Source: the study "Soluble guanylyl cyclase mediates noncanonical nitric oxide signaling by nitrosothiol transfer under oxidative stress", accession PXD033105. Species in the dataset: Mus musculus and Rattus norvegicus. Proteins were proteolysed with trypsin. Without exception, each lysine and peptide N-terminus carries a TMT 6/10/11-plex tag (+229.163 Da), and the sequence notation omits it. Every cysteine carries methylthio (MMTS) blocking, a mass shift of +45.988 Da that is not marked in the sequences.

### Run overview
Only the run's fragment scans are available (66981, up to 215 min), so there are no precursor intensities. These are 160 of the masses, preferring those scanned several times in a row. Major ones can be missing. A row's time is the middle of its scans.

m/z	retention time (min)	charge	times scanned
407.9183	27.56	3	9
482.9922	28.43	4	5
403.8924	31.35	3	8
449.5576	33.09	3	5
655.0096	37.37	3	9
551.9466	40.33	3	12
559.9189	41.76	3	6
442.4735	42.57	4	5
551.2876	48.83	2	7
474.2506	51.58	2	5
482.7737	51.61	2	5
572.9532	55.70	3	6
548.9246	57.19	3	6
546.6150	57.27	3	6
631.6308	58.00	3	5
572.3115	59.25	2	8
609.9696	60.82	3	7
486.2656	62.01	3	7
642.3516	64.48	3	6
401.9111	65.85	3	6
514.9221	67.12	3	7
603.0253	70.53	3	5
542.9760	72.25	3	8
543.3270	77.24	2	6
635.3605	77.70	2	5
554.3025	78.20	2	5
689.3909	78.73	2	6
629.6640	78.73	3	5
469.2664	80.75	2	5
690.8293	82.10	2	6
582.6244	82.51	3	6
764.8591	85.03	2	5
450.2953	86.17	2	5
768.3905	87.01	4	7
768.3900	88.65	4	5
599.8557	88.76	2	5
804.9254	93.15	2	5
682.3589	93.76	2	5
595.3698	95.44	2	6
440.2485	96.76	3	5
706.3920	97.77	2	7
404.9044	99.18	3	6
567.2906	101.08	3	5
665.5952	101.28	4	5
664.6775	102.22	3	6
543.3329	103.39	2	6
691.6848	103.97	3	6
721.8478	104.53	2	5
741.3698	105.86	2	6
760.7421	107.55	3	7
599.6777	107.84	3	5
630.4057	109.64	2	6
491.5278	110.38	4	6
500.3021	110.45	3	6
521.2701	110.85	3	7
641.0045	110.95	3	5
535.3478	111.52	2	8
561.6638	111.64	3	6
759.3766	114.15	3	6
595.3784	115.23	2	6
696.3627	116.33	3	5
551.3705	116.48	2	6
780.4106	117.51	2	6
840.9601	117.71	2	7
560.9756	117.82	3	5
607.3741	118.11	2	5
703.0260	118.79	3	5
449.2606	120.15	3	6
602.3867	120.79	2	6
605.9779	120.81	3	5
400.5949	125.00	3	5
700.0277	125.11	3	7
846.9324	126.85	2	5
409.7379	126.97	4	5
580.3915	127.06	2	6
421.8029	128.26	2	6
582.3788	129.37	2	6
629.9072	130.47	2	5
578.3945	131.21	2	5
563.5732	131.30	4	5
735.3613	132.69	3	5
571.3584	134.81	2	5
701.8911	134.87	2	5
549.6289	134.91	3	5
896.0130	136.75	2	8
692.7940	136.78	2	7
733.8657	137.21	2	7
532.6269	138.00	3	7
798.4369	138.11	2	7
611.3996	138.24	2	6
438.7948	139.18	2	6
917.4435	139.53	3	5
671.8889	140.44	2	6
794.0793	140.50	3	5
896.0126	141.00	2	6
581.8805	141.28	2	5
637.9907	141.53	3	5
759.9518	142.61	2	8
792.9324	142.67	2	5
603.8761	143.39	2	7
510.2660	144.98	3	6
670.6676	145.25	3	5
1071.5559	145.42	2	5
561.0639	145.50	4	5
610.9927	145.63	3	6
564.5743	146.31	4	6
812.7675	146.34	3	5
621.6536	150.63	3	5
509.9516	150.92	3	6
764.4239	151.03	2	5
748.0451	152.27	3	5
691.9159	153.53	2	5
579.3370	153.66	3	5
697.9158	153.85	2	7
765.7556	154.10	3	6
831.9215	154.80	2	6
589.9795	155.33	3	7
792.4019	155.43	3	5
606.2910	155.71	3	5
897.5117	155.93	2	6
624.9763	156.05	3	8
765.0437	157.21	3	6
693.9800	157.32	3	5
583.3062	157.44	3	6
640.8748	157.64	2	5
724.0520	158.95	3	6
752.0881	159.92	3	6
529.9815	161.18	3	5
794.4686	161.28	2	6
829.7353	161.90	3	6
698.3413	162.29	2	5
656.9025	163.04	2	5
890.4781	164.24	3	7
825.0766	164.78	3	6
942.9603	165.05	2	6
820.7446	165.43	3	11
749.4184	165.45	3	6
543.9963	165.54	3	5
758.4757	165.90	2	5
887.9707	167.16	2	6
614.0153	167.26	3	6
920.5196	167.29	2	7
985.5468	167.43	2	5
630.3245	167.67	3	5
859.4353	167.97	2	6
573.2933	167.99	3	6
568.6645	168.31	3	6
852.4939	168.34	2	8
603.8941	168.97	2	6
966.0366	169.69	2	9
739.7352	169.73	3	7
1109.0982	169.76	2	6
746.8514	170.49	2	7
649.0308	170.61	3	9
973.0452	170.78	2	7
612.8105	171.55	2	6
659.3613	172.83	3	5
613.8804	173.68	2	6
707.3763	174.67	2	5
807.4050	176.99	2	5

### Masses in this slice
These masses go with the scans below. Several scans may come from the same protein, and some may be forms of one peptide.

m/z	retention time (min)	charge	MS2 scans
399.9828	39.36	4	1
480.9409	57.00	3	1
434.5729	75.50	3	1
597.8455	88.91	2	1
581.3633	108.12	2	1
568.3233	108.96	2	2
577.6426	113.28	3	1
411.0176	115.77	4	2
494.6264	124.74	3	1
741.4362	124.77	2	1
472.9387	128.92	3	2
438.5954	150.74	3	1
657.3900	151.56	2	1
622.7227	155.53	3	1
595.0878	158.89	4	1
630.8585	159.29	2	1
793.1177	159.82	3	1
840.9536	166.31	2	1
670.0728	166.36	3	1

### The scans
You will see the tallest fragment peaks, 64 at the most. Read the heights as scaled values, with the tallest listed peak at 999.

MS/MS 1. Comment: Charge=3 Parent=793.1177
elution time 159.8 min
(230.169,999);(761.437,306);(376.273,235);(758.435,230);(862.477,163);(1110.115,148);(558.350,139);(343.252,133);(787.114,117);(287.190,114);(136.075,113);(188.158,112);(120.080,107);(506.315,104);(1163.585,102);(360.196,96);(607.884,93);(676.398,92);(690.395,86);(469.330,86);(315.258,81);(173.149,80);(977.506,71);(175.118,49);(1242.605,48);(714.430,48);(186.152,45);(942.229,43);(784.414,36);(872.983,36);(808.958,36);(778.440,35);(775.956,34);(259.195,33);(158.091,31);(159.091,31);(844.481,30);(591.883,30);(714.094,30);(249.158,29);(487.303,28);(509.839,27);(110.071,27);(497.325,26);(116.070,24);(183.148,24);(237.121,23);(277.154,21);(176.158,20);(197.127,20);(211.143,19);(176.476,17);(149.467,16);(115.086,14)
Peptide call: GPIKFNVWDTAGQEK
Certainty: almost certain
Protein: GTP-binding nuclear protein Ran (Ran, P62828, Rattus norvegicus) (or a close relative)
Peak assignments: cleaved tag 230.169, y5 761.437, y1 376.273, b9^2 758.435, y6 862.477, b6^2 558.350, precursor-H2O^3 787.114, b1 287.190, F immonium 120.080, y8 1163.585, b7^2 607.884, y4 690.395, a3 469.330, y7 977.506, b12^2 872.983, b10^2 808.958, a1 259.195, W immonium 159.091, b11^2 844.481, y2-H2O 487.303, b3 497.325, PI-CO internal 183.148, PI internal 211.143

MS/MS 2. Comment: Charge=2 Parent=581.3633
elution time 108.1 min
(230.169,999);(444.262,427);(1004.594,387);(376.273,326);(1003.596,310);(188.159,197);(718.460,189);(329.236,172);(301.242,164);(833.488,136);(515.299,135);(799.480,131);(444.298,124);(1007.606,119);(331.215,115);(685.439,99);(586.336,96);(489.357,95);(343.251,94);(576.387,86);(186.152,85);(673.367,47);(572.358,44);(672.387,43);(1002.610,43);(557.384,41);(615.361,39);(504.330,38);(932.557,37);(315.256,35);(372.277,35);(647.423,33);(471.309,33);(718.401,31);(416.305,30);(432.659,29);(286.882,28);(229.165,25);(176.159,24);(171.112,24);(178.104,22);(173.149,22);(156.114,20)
Peptide call: VDAASLK
Certainty: almost certain
Protein: Decorin (Dcn, Q01129, Rattus norvegicus)
Peak assignments: cleaved tag 230.169, b2 444.262, y1 376.273, y5 718.460, b1 329.236, a1 301.242, y6 833.488, b3 515.299, b4 586.336, y2 489.357, y3 576.387, b5 673.367, precursor-H2O^2 572.358, y4 647.423

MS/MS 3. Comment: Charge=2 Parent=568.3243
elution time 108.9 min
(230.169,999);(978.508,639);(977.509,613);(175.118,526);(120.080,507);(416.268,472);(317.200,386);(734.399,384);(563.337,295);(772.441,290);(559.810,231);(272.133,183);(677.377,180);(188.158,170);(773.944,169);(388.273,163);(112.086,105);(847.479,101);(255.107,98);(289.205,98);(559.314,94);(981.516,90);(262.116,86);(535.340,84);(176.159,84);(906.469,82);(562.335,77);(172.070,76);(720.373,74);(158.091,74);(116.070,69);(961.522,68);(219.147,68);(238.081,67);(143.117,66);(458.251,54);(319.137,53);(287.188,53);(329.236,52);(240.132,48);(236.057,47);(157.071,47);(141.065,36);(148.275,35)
Peptide call: SVFNGLNR
Certainty: almost certain
Protein: Decorin (Dcn, Q01129, Rattus norvegicus)
Peak assignments: cleaved tag 230.169, y1 175.118, F immonium 120.080, b2 416.268, b1 317.200, b5 734.399, b3 563.337, precursor-NH3^2 559.810, y2-NH3 272.133, b4 677.377, a2 388.273, R-NH3 immonium 112.086, b6 847.479, a1 289.205, precursor-H2O^2 559.314, FN internal 262.116, a3 535.340, NG internal 172.070, y6 720.373, y1-NH3 158.091, b7 961.522, FNG internal 319.137

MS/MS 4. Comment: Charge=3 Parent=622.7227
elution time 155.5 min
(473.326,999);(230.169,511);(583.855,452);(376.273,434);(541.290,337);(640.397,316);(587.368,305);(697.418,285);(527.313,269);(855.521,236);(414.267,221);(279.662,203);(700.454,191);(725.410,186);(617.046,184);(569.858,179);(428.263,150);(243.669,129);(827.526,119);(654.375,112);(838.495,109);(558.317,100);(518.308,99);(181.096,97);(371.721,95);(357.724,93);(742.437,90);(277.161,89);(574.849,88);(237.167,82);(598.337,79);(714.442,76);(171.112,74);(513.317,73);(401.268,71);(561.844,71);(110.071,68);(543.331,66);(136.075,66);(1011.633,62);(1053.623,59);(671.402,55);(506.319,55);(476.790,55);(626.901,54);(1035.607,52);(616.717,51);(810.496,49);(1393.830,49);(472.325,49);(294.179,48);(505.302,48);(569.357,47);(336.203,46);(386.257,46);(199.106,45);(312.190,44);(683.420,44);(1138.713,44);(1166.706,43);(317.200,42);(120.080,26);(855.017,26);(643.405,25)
Peptide call: GRDLALPTLLNPK
Certainty: almost certain
Protein: Mannosyl-oligosaccharide glucosidase (Mogs, O88941, Rattus norvegicus)
Peak assignments: y2 473.326, cleaved tag 230.169, b9^2 583.855, y1 376.273, b3-NH3 541.290, b10^2 640.397, y3 587.368, b11^2 697.418, b8^2 527.313, b6 855.521, b3^2 279.662, y4 700.454, b5-NH3 725.410, precursor-NH3^3 617.046, b6^2 428.263, a6 827.526, b4-NH3 654.375, b6-NH3 838.495, b3 558.317, b8-H2O^2 518.308, PT-H2O internal 181.096, b5^2 371.721, b5 742.437, b9-H2O^2 574.849, y2^2 237.167, a5 714.442, PT-CO internal 171.112, y7 1011.633, b8 1053.623, b4 671.402, y7^2 506.319, b7^2 476.790, b8-H2O 1035.607, precursor-H2O^3 616.717, b11 1393.830, LPT-H2O internal 294.179, y3-H2O 569.357, b4^2 336.203, PT internal 199.106, LPT internal 312.190, y4-NH3 683.420, a9 1138.713, b9 1166.706, a4 643.405

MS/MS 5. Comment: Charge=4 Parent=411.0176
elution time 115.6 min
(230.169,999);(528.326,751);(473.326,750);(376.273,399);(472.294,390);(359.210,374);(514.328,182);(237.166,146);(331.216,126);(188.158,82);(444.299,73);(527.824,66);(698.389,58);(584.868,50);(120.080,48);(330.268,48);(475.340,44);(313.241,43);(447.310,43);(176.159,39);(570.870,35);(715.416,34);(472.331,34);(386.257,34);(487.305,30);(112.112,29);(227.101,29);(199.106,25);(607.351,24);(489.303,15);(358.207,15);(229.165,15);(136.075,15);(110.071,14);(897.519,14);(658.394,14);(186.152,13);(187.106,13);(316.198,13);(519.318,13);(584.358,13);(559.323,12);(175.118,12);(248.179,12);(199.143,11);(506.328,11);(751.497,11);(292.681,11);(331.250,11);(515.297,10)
Peptide call: ELPEKLPK
Certainty: almost certain
Protein: Decorin (Dcn, Q01129, Rattus norvegicus)
Peak assignments: cleaved tag 230.169, b5^2 528.326, y2 473.326, y1 376.273, b2 472.294, b1 359.210, y2^2 237.166, a1 331.216, a2 444.299, b4 698.389, b6^2 584.868, y4^2 472.331, EK internal 487.305, PE internal 227.101, PE-CO internal 199.106, b5-H2O^2 519.318, PEK internal 584.358

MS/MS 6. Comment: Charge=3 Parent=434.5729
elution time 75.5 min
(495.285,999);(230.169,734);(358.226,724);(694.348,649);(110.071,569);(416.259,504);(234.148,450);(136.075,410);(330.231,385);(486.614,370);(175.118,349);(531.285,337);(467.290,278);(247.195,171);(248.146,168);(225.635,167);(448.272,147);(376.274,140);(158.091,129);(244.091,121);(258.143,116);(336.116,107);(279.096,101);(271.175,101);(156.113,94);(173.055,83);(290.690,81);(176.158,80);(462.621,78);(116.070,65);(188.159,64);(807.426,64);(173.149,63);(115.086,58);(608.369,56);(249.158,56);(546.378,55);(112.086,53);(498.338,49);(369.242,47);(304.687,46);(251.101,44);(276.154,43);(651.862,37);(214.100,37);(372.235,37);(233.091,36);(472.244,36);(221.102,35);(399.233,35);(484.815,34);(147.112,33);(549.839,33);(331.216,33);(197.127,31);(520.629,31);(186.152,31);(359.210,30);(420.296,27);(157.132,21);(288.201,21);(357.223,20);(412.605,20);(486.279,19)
Peptide call: QHIYDGALR
Certainty: almost certain
Protein: Mannosyl-oligosaccharide glucosidase (Mogs, O88941, Rattus norvegicus)
Peak assignments: b2 495.285, cleaved tag 230.169, b1 358.226, y6 694.348, H immonium 110.071, y4 416.259, Y immonium 136.075, a1 330.231, y1 175.118, y5 531.285, a2 467.290, b2^2 248.146, y1-NH3 158.091, DGA internal 244.091, YDG internal 336.116, YD internal 279.096, y2-NH3 271.175, DG internal 173.055, y7 807.426, b3 608.369, R-NH3 immonium 112.086, b3^2 304.687, YD-CO internal 251.101, b6^2 472.244, y4-NH3 399.233, y2 288.201

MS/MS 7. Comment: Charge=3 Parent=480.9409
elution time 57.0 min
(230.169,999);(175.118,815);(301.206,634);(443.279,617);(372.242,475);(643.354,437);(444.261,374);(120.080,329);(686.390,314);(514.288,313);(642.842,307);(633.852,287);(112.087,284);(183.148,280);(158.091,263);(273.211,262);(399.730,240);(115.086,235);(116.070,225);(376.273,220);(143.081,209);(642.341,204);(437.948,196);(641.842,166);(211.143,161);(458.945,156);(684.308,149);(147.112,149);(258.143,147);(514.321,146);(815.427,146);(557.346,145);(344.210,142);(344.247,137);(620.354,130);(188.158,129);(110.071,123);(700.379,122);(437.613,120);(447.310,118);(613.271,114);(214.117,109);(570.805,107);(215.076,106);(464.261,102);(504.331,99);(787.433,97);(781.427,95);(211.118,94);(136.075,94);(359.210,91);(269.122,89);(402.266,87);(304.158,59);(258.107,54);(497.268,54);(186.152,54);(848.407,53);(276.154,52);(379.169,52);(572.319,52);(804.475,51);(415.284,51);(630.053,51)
Peptide call: AAAAEGARPLER
Certainty: almost certain
Protein: Mannosyl-oligosaccharide glucosidase (Mogs, O88941, Rattus norvegicus)
Peak assignments: cleaved tag 230.169, y1 175.118, b1 301.206, b3 443.279, b2 372.242, b5 643.354, b11^2 633.852, R-NH3 immonium 112.087, PL-CO internal 183.148, y1-NH3 158.091, a1 273.211, y7^2 399.730, AA-CO internal 115.086, AA internal 143.081, PL internal 211.143, b4 514.321, a2 344.247, b6 700.379, AAA internal 214.117, y11^2 570.805, b8^2 464.261, y7-NH3 781.427, y2 304.158, AEG internal 258.107, y4-NH3 497.268, a3 415.284

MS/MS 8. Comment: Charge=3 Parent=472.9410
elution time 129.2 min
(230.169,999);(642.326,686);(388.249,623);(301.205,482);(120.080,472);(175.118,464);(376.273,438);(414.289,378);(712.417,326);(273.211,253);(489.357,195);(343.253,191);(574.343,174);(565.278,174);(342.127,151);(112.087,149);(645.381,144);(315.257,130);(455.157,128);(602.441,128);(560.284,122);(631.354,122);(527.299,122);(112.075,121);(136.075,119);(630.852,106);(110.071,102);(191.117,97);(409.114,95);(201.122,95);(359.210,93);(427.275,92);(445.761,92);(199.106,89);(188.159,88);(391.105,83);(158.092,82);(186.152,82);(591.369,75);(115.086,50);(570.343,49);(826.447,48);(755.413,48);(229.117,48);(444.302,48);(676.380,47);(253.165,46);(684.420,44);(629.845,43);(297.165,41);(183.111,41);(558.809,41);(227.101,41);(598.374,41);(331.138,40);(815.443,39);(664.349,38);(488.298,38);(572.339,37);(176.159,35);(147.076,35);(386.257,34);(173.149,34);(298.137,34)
Peptide call: APEDLAFLRR
Certainty: almost certain
Protein: Mannosyl-oligosaccharide glucosidase (Mogs, O88941, Rattus norvegicus)
Peak assignments: cleaved tag 230.169, b4 642.326, y6^2 388.249, b1 301.205, F immonium 120.080, y1 175.118, a1 273.211, y4-NH3 574.343, PED internal 342.127, R-NH3 immonium 112.087, y5-NH3 645.381, b3 527.299, DL-CO internal 201.122, y3-NH3 427.275, y7^2 445.761, PE-CO internal 199.106, y1-NH3 158.092, y4 591.369, b6 826.447, b5 755.413, DL internal 229.117, y3 444.302, y9^2 558.809, PE internal 227.101, AFLR internal 488.298

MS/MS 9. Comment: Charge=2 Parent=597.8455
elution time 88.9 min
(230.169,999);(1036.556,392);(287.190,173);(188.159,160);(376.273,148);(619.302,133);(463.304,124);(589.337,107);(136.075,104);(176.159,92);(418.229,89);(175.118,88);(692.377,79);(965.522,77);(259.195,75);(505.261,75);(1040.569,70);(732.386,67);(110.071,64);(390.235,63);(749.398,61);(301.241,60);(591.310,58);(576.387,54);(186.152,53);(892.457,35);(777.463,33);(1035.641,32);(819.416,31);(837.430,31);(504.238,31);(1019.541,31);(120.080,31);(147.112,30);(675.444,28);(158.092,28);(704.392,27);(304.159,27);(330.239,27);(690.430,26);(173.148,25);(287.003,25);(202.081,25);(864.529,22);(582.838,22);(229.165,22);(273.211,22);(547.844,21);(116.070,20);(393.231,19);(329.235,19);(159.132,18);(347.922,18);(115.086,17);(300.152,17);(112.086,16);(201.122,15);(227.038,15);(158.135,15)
Peptide call: GMSNLSK
Certainty: almost certain
Protein: Decorin (Dcn, Q01129, Rattus norvegicus)
Peak assignments: cleaved tag 230.169, b1 287.190, y1 376.273, b4 619.302, y2 463.304, precursor-NH3^2 589.337, b2 418.229, a1 259.195, b3 505.261, b5 732.386, a2 390.235, a4 591.310, y3 576.387, y5 777.463, b6 819.416, a5 704.392, y4 690.430

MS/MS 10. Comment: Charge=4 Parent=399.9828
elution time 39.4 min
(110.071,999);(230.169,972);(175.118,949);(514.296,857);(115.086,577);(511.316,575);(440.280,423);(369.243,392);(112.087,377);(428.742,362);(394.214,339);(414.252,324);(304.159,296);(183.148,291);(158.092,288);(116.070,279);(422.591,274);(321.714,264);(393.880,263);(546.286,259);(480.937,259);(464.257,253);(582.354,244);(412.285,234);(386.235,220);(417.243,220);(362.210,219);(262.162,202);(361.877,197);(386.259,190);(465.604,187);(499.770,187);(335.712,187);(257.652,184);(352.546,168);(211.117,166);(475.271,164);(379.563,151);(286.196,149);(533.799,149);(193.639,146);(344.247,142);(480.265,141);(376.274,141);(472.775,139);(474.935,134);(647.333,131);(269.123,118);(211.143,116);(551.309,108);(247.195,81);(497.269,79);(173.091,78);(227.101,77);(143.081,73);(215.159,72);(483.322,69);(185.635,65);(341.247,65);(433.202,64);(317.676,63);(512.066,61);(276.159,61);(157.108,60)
Peptide call: RAAAAEGARPLER
Certainty: almost certain
Protein: Mannosyl-oligosaccharide glucosidase (Mogs, O88941, Rattus norvegicus)
Peak assignments: cleaved tag 230.169, y1 175.118, y4 514.296, b3-NH3 511.316, b2-NH3 440.280, R-NH3 immonium 112.087, b7^2 428.742, y2 304.159, y1-NH3 158.092, b8^2 464.257, b4-NH3 582.354, y3 417.243, y6-H2O^2 362.210, b9^3 361.877, y9^2 499.770, b5^2 335.712, y4^2 257.652, b12^3 iso1 475.271, b9-NH3^2 533.799, b1^2 193.639, b12^3 474.935, y4-NH3 497.269, y1-H2O 157.108

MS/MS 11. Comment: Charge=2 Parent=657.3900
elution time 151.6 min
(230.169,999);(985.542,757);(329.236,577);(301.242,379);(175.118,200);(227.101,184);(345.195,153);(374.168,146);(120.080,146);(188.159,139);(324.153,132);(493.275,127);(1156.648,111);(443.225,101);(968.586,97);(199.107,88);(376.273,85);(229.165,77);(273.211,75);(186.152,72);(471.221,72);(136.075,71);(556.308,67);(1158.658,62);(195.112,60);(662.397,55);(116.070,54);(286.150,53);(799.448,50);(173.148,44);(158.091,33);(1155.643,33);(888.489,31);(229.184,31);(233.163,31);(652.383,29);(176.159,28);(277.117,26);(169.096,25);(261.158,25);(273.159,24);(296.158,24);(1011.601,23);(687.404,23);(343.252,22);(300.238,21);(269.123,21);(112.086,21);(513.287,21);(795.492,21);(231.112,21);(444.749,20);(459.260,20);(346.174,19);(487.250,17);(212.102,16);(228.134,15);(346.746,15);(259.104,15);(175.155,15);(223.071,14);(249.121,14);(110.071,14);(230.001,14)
Peptide call: VPPEFLVQR
Certainty: almost certain
Protein: Mannosyl-oligosaccharide glucosidase (Mogs, O88941, Rattus norvegicus)
Peak assignments: cleaved tag 230.169, y8 985.542, b1 329.236, a1 301.242, y1 175.118, PE internal 227.101, PEF internal 374.168, F immonium 120.080, PPE internal 324.153, y8^2 493.275, PE-CO internal 199.107, PPEF internal 471.221, PP internal 195.112, y5 662.397, y2-NH3 286.150, b5 799.448, y1-NH3 158.091, y7 888.489, FL-CO internal 233.163, b4 652.383, EF internal 277.117, FL internal 261.158, b7 1011.601, R-NH3 immonium 112.086, y7^2 444.749, PEFL internal 487.250, VQ internal 228.134, EF-H2O internal 259.104, EF-CO internal 249.121

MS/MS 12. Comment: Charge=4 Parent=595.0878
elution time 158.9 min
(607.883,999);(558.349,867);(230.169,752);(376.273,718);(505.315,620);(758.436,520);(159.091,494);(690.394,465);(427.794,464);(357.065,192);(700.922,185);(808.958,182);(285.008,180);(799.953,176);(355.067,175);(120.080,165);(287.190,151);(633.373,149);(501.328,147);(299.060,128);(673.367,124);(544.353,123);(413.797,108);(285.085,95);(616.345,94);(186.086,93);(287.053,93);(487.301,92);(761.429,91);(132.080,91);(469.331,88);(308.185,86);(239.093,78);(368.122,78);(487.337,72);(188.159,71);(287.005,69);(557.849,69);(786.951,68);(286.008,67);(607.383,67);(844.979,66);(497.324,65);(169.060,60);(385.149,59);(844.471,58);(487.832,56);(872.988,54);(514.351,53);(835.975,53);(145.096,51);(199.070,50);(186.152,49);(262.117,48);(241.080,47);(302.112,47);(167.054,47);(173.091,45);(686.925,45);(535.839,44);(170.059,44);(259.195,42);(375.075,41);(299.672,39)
The same neutral mass as scan 1, in a different charge state. Shared peaks include scan 1's b7^2, b9^2, b10^2, b11^2, b12^2, y1, y4 and y5.
Peptide call: GPIKFNVWDTAGQEK
Certainty: almost certain
Protein: GTP-binding nuclear protein Ran (Ran, P62828, Rattus norvegicus) (or a close relative)
Peak assignments: b7^2 607.883, b6^2 558.349, cleaved tag 230.169, y1 376.273, y2 505.315, b9^2 758.436, W immonium 159.091, y4 690.394, b4^2 427.794, b8^2 700.922, b10^2 808.958, b10-H2O^2 799.953, F immonium 120.080, b1 287.190, y3 633.373, b5^2 501.328, y4-NH3 673.367, y3-NH3 616.345, GQ internal 186.086, y2-H2O 487.301, y5 761.429, a3 469.331, y3-H2O^2 308.185, b11^2 iso1 844.979, b3 497.324, b11^2 844.471, b12^2 872.988, TA-CO internal 145.096, FN internal 262.117, WD internal 302.112, TA internal 173.091, a1 259.195

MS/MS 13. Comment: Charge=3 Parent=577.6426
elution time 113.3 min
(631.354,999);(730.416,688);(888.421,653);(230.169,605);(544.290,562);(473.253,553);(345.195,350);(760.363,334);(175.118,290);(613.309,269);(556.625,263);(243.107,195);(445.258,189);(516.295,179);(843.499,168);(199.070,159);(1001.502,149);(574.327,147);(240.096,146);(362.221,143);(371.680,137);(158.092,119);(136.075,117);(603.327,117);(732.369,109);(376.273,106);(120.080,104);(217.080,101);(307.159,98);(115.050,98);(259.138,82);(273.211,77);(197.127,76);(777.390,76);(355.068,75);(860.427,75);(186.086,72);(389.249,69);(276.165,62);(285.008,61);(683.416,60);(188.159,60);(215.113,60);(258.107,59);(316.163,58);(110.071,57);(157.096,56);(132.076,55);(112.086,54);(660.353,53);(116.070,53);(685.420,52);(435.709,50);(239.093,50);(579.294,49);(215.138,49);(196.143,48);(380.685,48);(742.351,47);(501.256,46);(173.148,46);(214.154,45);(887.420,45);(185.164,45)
Peptide call: DQASEQLVGGQLTR
Certainty: almost certain
Protein: Mannosyl-oligosaccharide glucosidase (Mogs, O88941, Rattus norvegicus)
Peak assignments: y6 631.354, y7 730.416, b6 888.421, cleaved tag 230.169, b3 544.290, b2 473.253, b1 345.195, b5 760.363, y1 175.118, b4-H2O 613.309, GGQ internal 243.107, a2 445.258, a3 516.295, y8 843.499, SE-H2O internal 199.070, b7 1001.502, y5 574.327, EQ-H2O internal 240.096, y1-NH3 158.092, a5 732.369, SE internal 217.080, GG internal 115.050, y2-NH3 259.138, LT-H2O internal 197.127, a6 860.427, GQ internal 186.086, y3 389.249, y2 276.165, EQ internal 258.107, VG internal 157.096, R-NH3 immonium 112.086, LT internal 215.138, b5-H2O 742.351

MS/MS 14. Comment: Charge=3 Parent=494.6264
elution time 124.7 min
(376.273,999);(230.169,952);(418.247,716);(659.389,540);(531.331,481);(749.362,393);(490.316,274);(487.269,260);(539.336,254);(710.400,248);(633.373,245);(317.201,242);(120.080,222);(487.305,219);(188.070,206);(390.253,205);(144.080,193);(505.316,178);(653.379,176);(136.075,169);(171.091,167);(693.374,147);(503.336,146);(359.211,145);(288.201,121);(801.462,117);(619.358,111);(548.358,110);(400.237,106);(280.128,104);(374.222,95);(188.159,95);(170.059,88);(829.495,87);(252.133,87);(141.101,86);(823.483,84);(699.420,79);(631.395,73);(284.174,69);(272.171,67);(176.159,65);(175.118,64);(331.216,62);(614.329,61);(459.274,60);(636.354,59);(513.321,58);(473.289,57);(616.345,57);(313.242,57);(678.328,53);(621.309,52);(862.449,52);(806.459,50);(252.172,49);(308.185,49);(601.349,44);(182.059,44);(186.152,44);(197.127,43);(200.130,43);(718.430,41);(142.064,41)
Peptide call: STIQLGNYK
Certainty: almost certain
Protein: Decorin (Dcn, Q01129, Rattus norvegicus)
Peak assignments: y1 376.273, cleaved tag 230.169, b2 418.247, b4 659.389, b3 531.331, y2 539.336, y4 710.400, b1 317.201, a2 390.253, y3 653.379, Y immonium 136.075, y4-NH3 693.374, a3 503.336, b2-H2O 400.237, b6 829.495, y5 823.483, a4 631.395, y3-NH3 636.354, b3-H2O 513.321, y5-NH3 806.459

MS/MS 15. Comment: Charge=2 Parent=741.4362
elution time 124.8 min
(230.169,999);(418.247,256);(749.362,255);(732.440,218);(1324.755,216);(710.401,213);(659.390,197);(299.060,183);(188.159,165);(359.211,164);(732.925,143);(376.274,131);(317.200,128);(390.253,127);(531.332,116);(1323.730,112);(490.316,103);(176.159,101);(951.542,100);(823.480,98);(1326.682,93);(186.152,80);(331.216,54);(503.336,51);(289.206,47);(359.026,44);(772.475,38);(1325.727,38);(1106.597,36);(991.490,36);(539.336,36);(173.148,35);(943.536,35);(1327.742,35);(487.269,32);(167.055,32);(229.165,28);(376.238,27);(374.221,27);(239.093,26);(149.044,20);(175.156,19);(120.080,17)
Same neutral mass as scan 14, at another charge and at about the same time. Recurring here: that scan's b1, b2, b3, b4, y1, y2, y4 and y5.
Peptide call: STIQLGNYK
Certainty: almost certain
Protein: Decorin (Dcn, Q01129, Rattus norvegicus)
Peak assignments: cleaved tag 230.169, b2 418.247, y4 710.401, b4 659.390, precursor-NH3^2 732.925, y1 376.274, b1 317.200, a2 390.253, b3 531.332, y6 951.542, y5 823.480, a3 503.336, a1 289.206, b5 772.475, b8 1106.597, y2 539.336, b7 943.536

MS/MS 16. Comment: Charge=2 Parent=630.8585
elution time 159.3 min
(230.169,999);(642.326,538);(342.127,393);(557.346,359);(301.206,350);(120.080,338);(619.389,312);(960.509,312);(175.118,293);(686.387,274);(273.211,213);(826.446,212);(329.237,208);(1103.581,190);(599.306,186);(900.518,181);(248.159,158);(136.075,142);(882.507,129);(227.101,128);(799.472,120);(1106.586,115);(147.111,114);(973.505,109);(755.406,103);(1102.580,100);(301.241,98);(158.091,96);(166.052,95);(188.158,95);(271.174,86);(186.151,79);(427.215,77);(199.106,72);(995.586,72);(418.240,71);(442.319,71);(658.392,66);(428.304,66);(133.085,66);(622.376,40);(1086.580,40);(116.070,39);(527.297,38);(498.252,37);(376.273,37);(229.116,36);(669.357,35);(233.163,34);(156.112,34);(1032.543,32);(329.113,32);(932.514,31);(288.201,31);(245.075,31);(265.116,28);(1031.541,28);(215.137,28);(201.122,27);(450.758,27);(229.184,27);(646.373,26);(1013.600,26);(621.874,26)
Relative to scan 8, this peptide measures about 156.10 Da lighter. Recurring here: that scan's b1, b3, b4, b5, b6 and y1. Shifted by that mass: scan 8's y3 to 288.201 (y2 here).
Peptide call: APEDLAFLR
Certainty: almost certain
Protein: Mannosyl-oligosaccharide glucosidase (Mogs, O88941, Rattus norvegicus)
Peak assignments: cleaved tag 230.169, b4 642.326, PED internal 342.127, b1 301.206, F immonium 120.080, y5 619.389, y8 960.509, y1 175.118, a1 273.211, b6 826.446, b7 973.505, b5 755.406, y1-NH3 158.091, y2-NH3 271.174, y3-NH3 418.240, b3 527.297, y2 288.201

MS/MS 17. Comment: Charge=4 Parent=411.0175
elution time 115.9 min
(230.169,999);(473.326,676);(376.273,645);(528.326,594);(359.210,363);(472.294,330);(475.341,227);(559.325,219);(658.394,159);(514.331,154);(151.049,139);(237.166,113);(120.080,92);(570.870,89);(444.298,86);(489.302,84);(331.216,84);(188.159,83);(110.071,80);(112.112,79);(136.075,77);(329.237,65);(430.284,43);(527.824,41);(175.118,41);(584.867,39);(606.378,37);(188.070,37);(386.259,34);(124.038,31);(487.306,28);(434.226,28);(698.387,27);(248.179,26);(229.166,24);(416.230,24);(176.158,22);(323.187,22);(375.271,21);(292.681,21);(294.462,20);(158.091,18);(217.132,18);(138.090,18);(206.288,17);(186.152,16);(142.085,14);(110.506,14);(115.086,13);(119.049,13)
The same precursor as scan 5 and at about the same time. Recurring here: that scan's b1, b2, b4, b5^2, b6^2, y1, y2 and y2^2.
Peptide call: ELPEKLPK
Certainty: almost certain
Protein: Decorin (Dcn, Q01129, Rattus norvegicus)
Peak assignments: cleaved tag 230.169, y2 473.326, y1 376.273, b5^2 528.326, b1 359.210, b2 472.294, y2^2 237.166, a2 444.298, a1 331.216, b6^2 584.867, EK internal 487.306, b4 698.387

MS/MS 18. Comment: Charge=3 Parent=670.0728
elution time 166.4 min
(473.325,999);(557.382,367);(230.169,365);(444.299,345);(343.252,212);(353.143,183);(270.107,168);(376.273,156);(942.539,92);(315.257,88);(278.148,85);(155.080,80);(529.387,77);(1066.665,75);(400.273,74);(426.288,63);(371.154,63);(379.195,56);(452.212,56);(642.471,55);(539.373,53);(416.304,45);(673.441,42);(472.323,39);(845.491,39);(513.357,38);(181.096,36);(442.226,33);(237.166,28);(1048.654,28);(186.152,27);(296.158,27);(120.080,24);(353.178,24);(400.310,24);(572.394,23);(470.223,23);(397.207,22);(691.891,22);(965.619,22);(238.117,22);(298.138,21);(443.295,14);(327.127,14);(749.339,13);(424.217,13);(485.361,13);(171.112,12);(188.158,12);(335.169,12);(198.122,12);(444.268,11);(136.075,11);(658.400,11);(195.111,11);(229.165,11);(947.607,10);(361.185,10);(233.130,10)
Peptide call: LTLLPPTTPGDTVPK
Certainty: almost certain
Protein: Mannosyl-oligosaccharide glucosidase (Mogs, O88941, Rattus norvegicus)
Peak assignments: y2 473.325, b3 557.382, cleaved tag 230.169, b2 444.299, b1 343.252, PGD internal 270.107, y1 376.273, y7 942.539, a1 315.257, PPT-H2O internal 278.148, PG internal 155.080, a3 529.387, b8 1066.665, b2-H2O 426.288, TPGD internal 371.154, b3-H2O 539.373, a2 416.304, y4 673.441, y6 845.491, y2^2 237.166, b8-H2O 1048.654, PPT internal 296.158, y3 572.394, PGDTV internal 470.223, PPTT internal 397.207, b7 965.619, PP internal 195.111, b7-H2O 947.607

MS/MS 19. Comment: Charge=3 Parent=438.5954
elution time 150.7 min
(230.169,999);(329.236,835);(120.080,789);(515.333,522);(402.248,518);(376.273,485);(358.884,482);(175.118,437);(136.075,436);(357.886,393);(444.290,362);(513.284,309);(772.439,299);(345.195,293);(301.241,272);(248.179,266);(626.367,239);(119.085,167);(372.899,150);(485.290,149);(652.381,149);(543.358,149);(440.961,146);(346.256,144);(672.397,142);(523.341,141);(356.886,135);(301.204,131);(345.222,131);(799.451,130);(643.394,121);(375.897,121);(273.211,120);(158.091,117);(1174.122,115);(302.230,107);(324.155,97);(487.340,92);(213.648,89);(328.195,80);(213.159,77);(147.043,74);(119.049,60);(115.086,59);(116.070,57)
The same neutral mass as scan 11, in a different charge state. Shared peaks include scan 11's b1, b4, b5 and y1.
Peptide call: VPPEFLVQR
Certainty: almost certain
Protein: Mannosyl-oligosaccharide glucosidase (Mogs, O88941, Rattus norvegicus)
Peak assignments: cleaved tag 230.169, b1 329.236, F immonium 120.080, y4 515.333, y3 402.248, y1 175.118, a1 301.241, b4 652.381, b3 523.341, b5 799.451, y1-NH3 158.091, PPE internal 324.155

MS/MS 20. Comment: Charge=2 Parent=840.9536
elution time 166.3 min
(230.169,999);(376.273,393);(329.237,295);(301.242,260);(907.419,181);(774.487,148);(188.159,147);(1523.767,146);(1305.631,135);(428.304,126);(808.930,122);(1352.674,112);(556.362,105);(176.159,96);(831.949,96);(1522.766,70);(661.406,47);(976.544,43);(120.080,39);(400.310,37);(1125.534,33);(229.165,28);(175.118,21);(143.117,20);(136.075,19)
Peptide call: VVQCSDLGLDK
Certainty: almost certain
Protein: Decorin (Dcn, Q01129, Rattus norvegicus)
Peak assignments: cleaved tag 230.169, y1 376.273, b1 329.237, a1 301.242, b6 907.419, y5 774.487, b10 1305.631, b2 428.304, y10 1352.674, b3 556.362, precursor-H2O^2 831.949, y4 661.406, y7 976.544, a2 400.310, y8 1125.534

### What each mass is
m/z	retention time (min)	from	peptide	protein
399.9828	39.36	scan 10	RAAAAEGARPLER	Mogs
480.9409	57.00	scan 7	AAAAEGARPLER	Mogs
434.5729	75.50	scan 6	QHIYDGALR	Mogs
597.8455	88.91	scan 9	GMSNLSK	Dcn
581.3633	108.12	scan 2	VDAASLK	Dcn
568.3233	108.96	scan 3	SVFNGLNR	Dcn
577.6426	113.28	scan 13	DQASEQLVGGQLTR	Mogs
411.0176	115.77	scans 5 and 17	ELPEKLPK	Dcn
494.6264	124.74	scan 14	STIQLGNYK	Dcn
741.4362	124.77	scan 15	STIQLGNYK	Dcn
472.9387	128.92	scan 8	APEDLAFLRR	Mogs
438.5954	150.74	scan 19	VPPEFLVQR	Mogs
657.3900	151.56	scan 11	VPPEFLVQR	Mogs
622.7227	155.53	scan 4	GRDLALPTLLNPK	Mogs
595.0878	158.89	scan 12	GPIKFNVWDTAGQEK	Ran (or a close relative)
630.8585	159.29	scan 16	APEDLAFLR	Mogs
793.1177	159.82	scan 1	GPIKFNVWDTAGQEK	Ran (or a close relative)
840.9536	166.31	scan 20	VVQCSDLGLDK	Dcn
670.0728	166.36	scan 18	LTLLPPTTPGDTVPK	Mogs

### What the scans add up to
- Scans 2, 3, 5, 9, 14, 15, 17 and 20: 6 peptides of Decorin (Dcn, Q01129, Rattus norvegicus). These scans cover residues 59-69, 138-145, 163-170, 231-244 and 346-354 of its 354 residues.
- Scans 4, 6, 7, 8, 10, 11, 13, 16, 18 and 19: 9 peptides of Mannosyl-oligosaccharide glucosidase (Mogs, O88941, Rattus norvegicus). These scans cover residues 9-21, 158-166, 241-255, 343-356, 495-503, 524-533 and 561-573 of its 834 residues.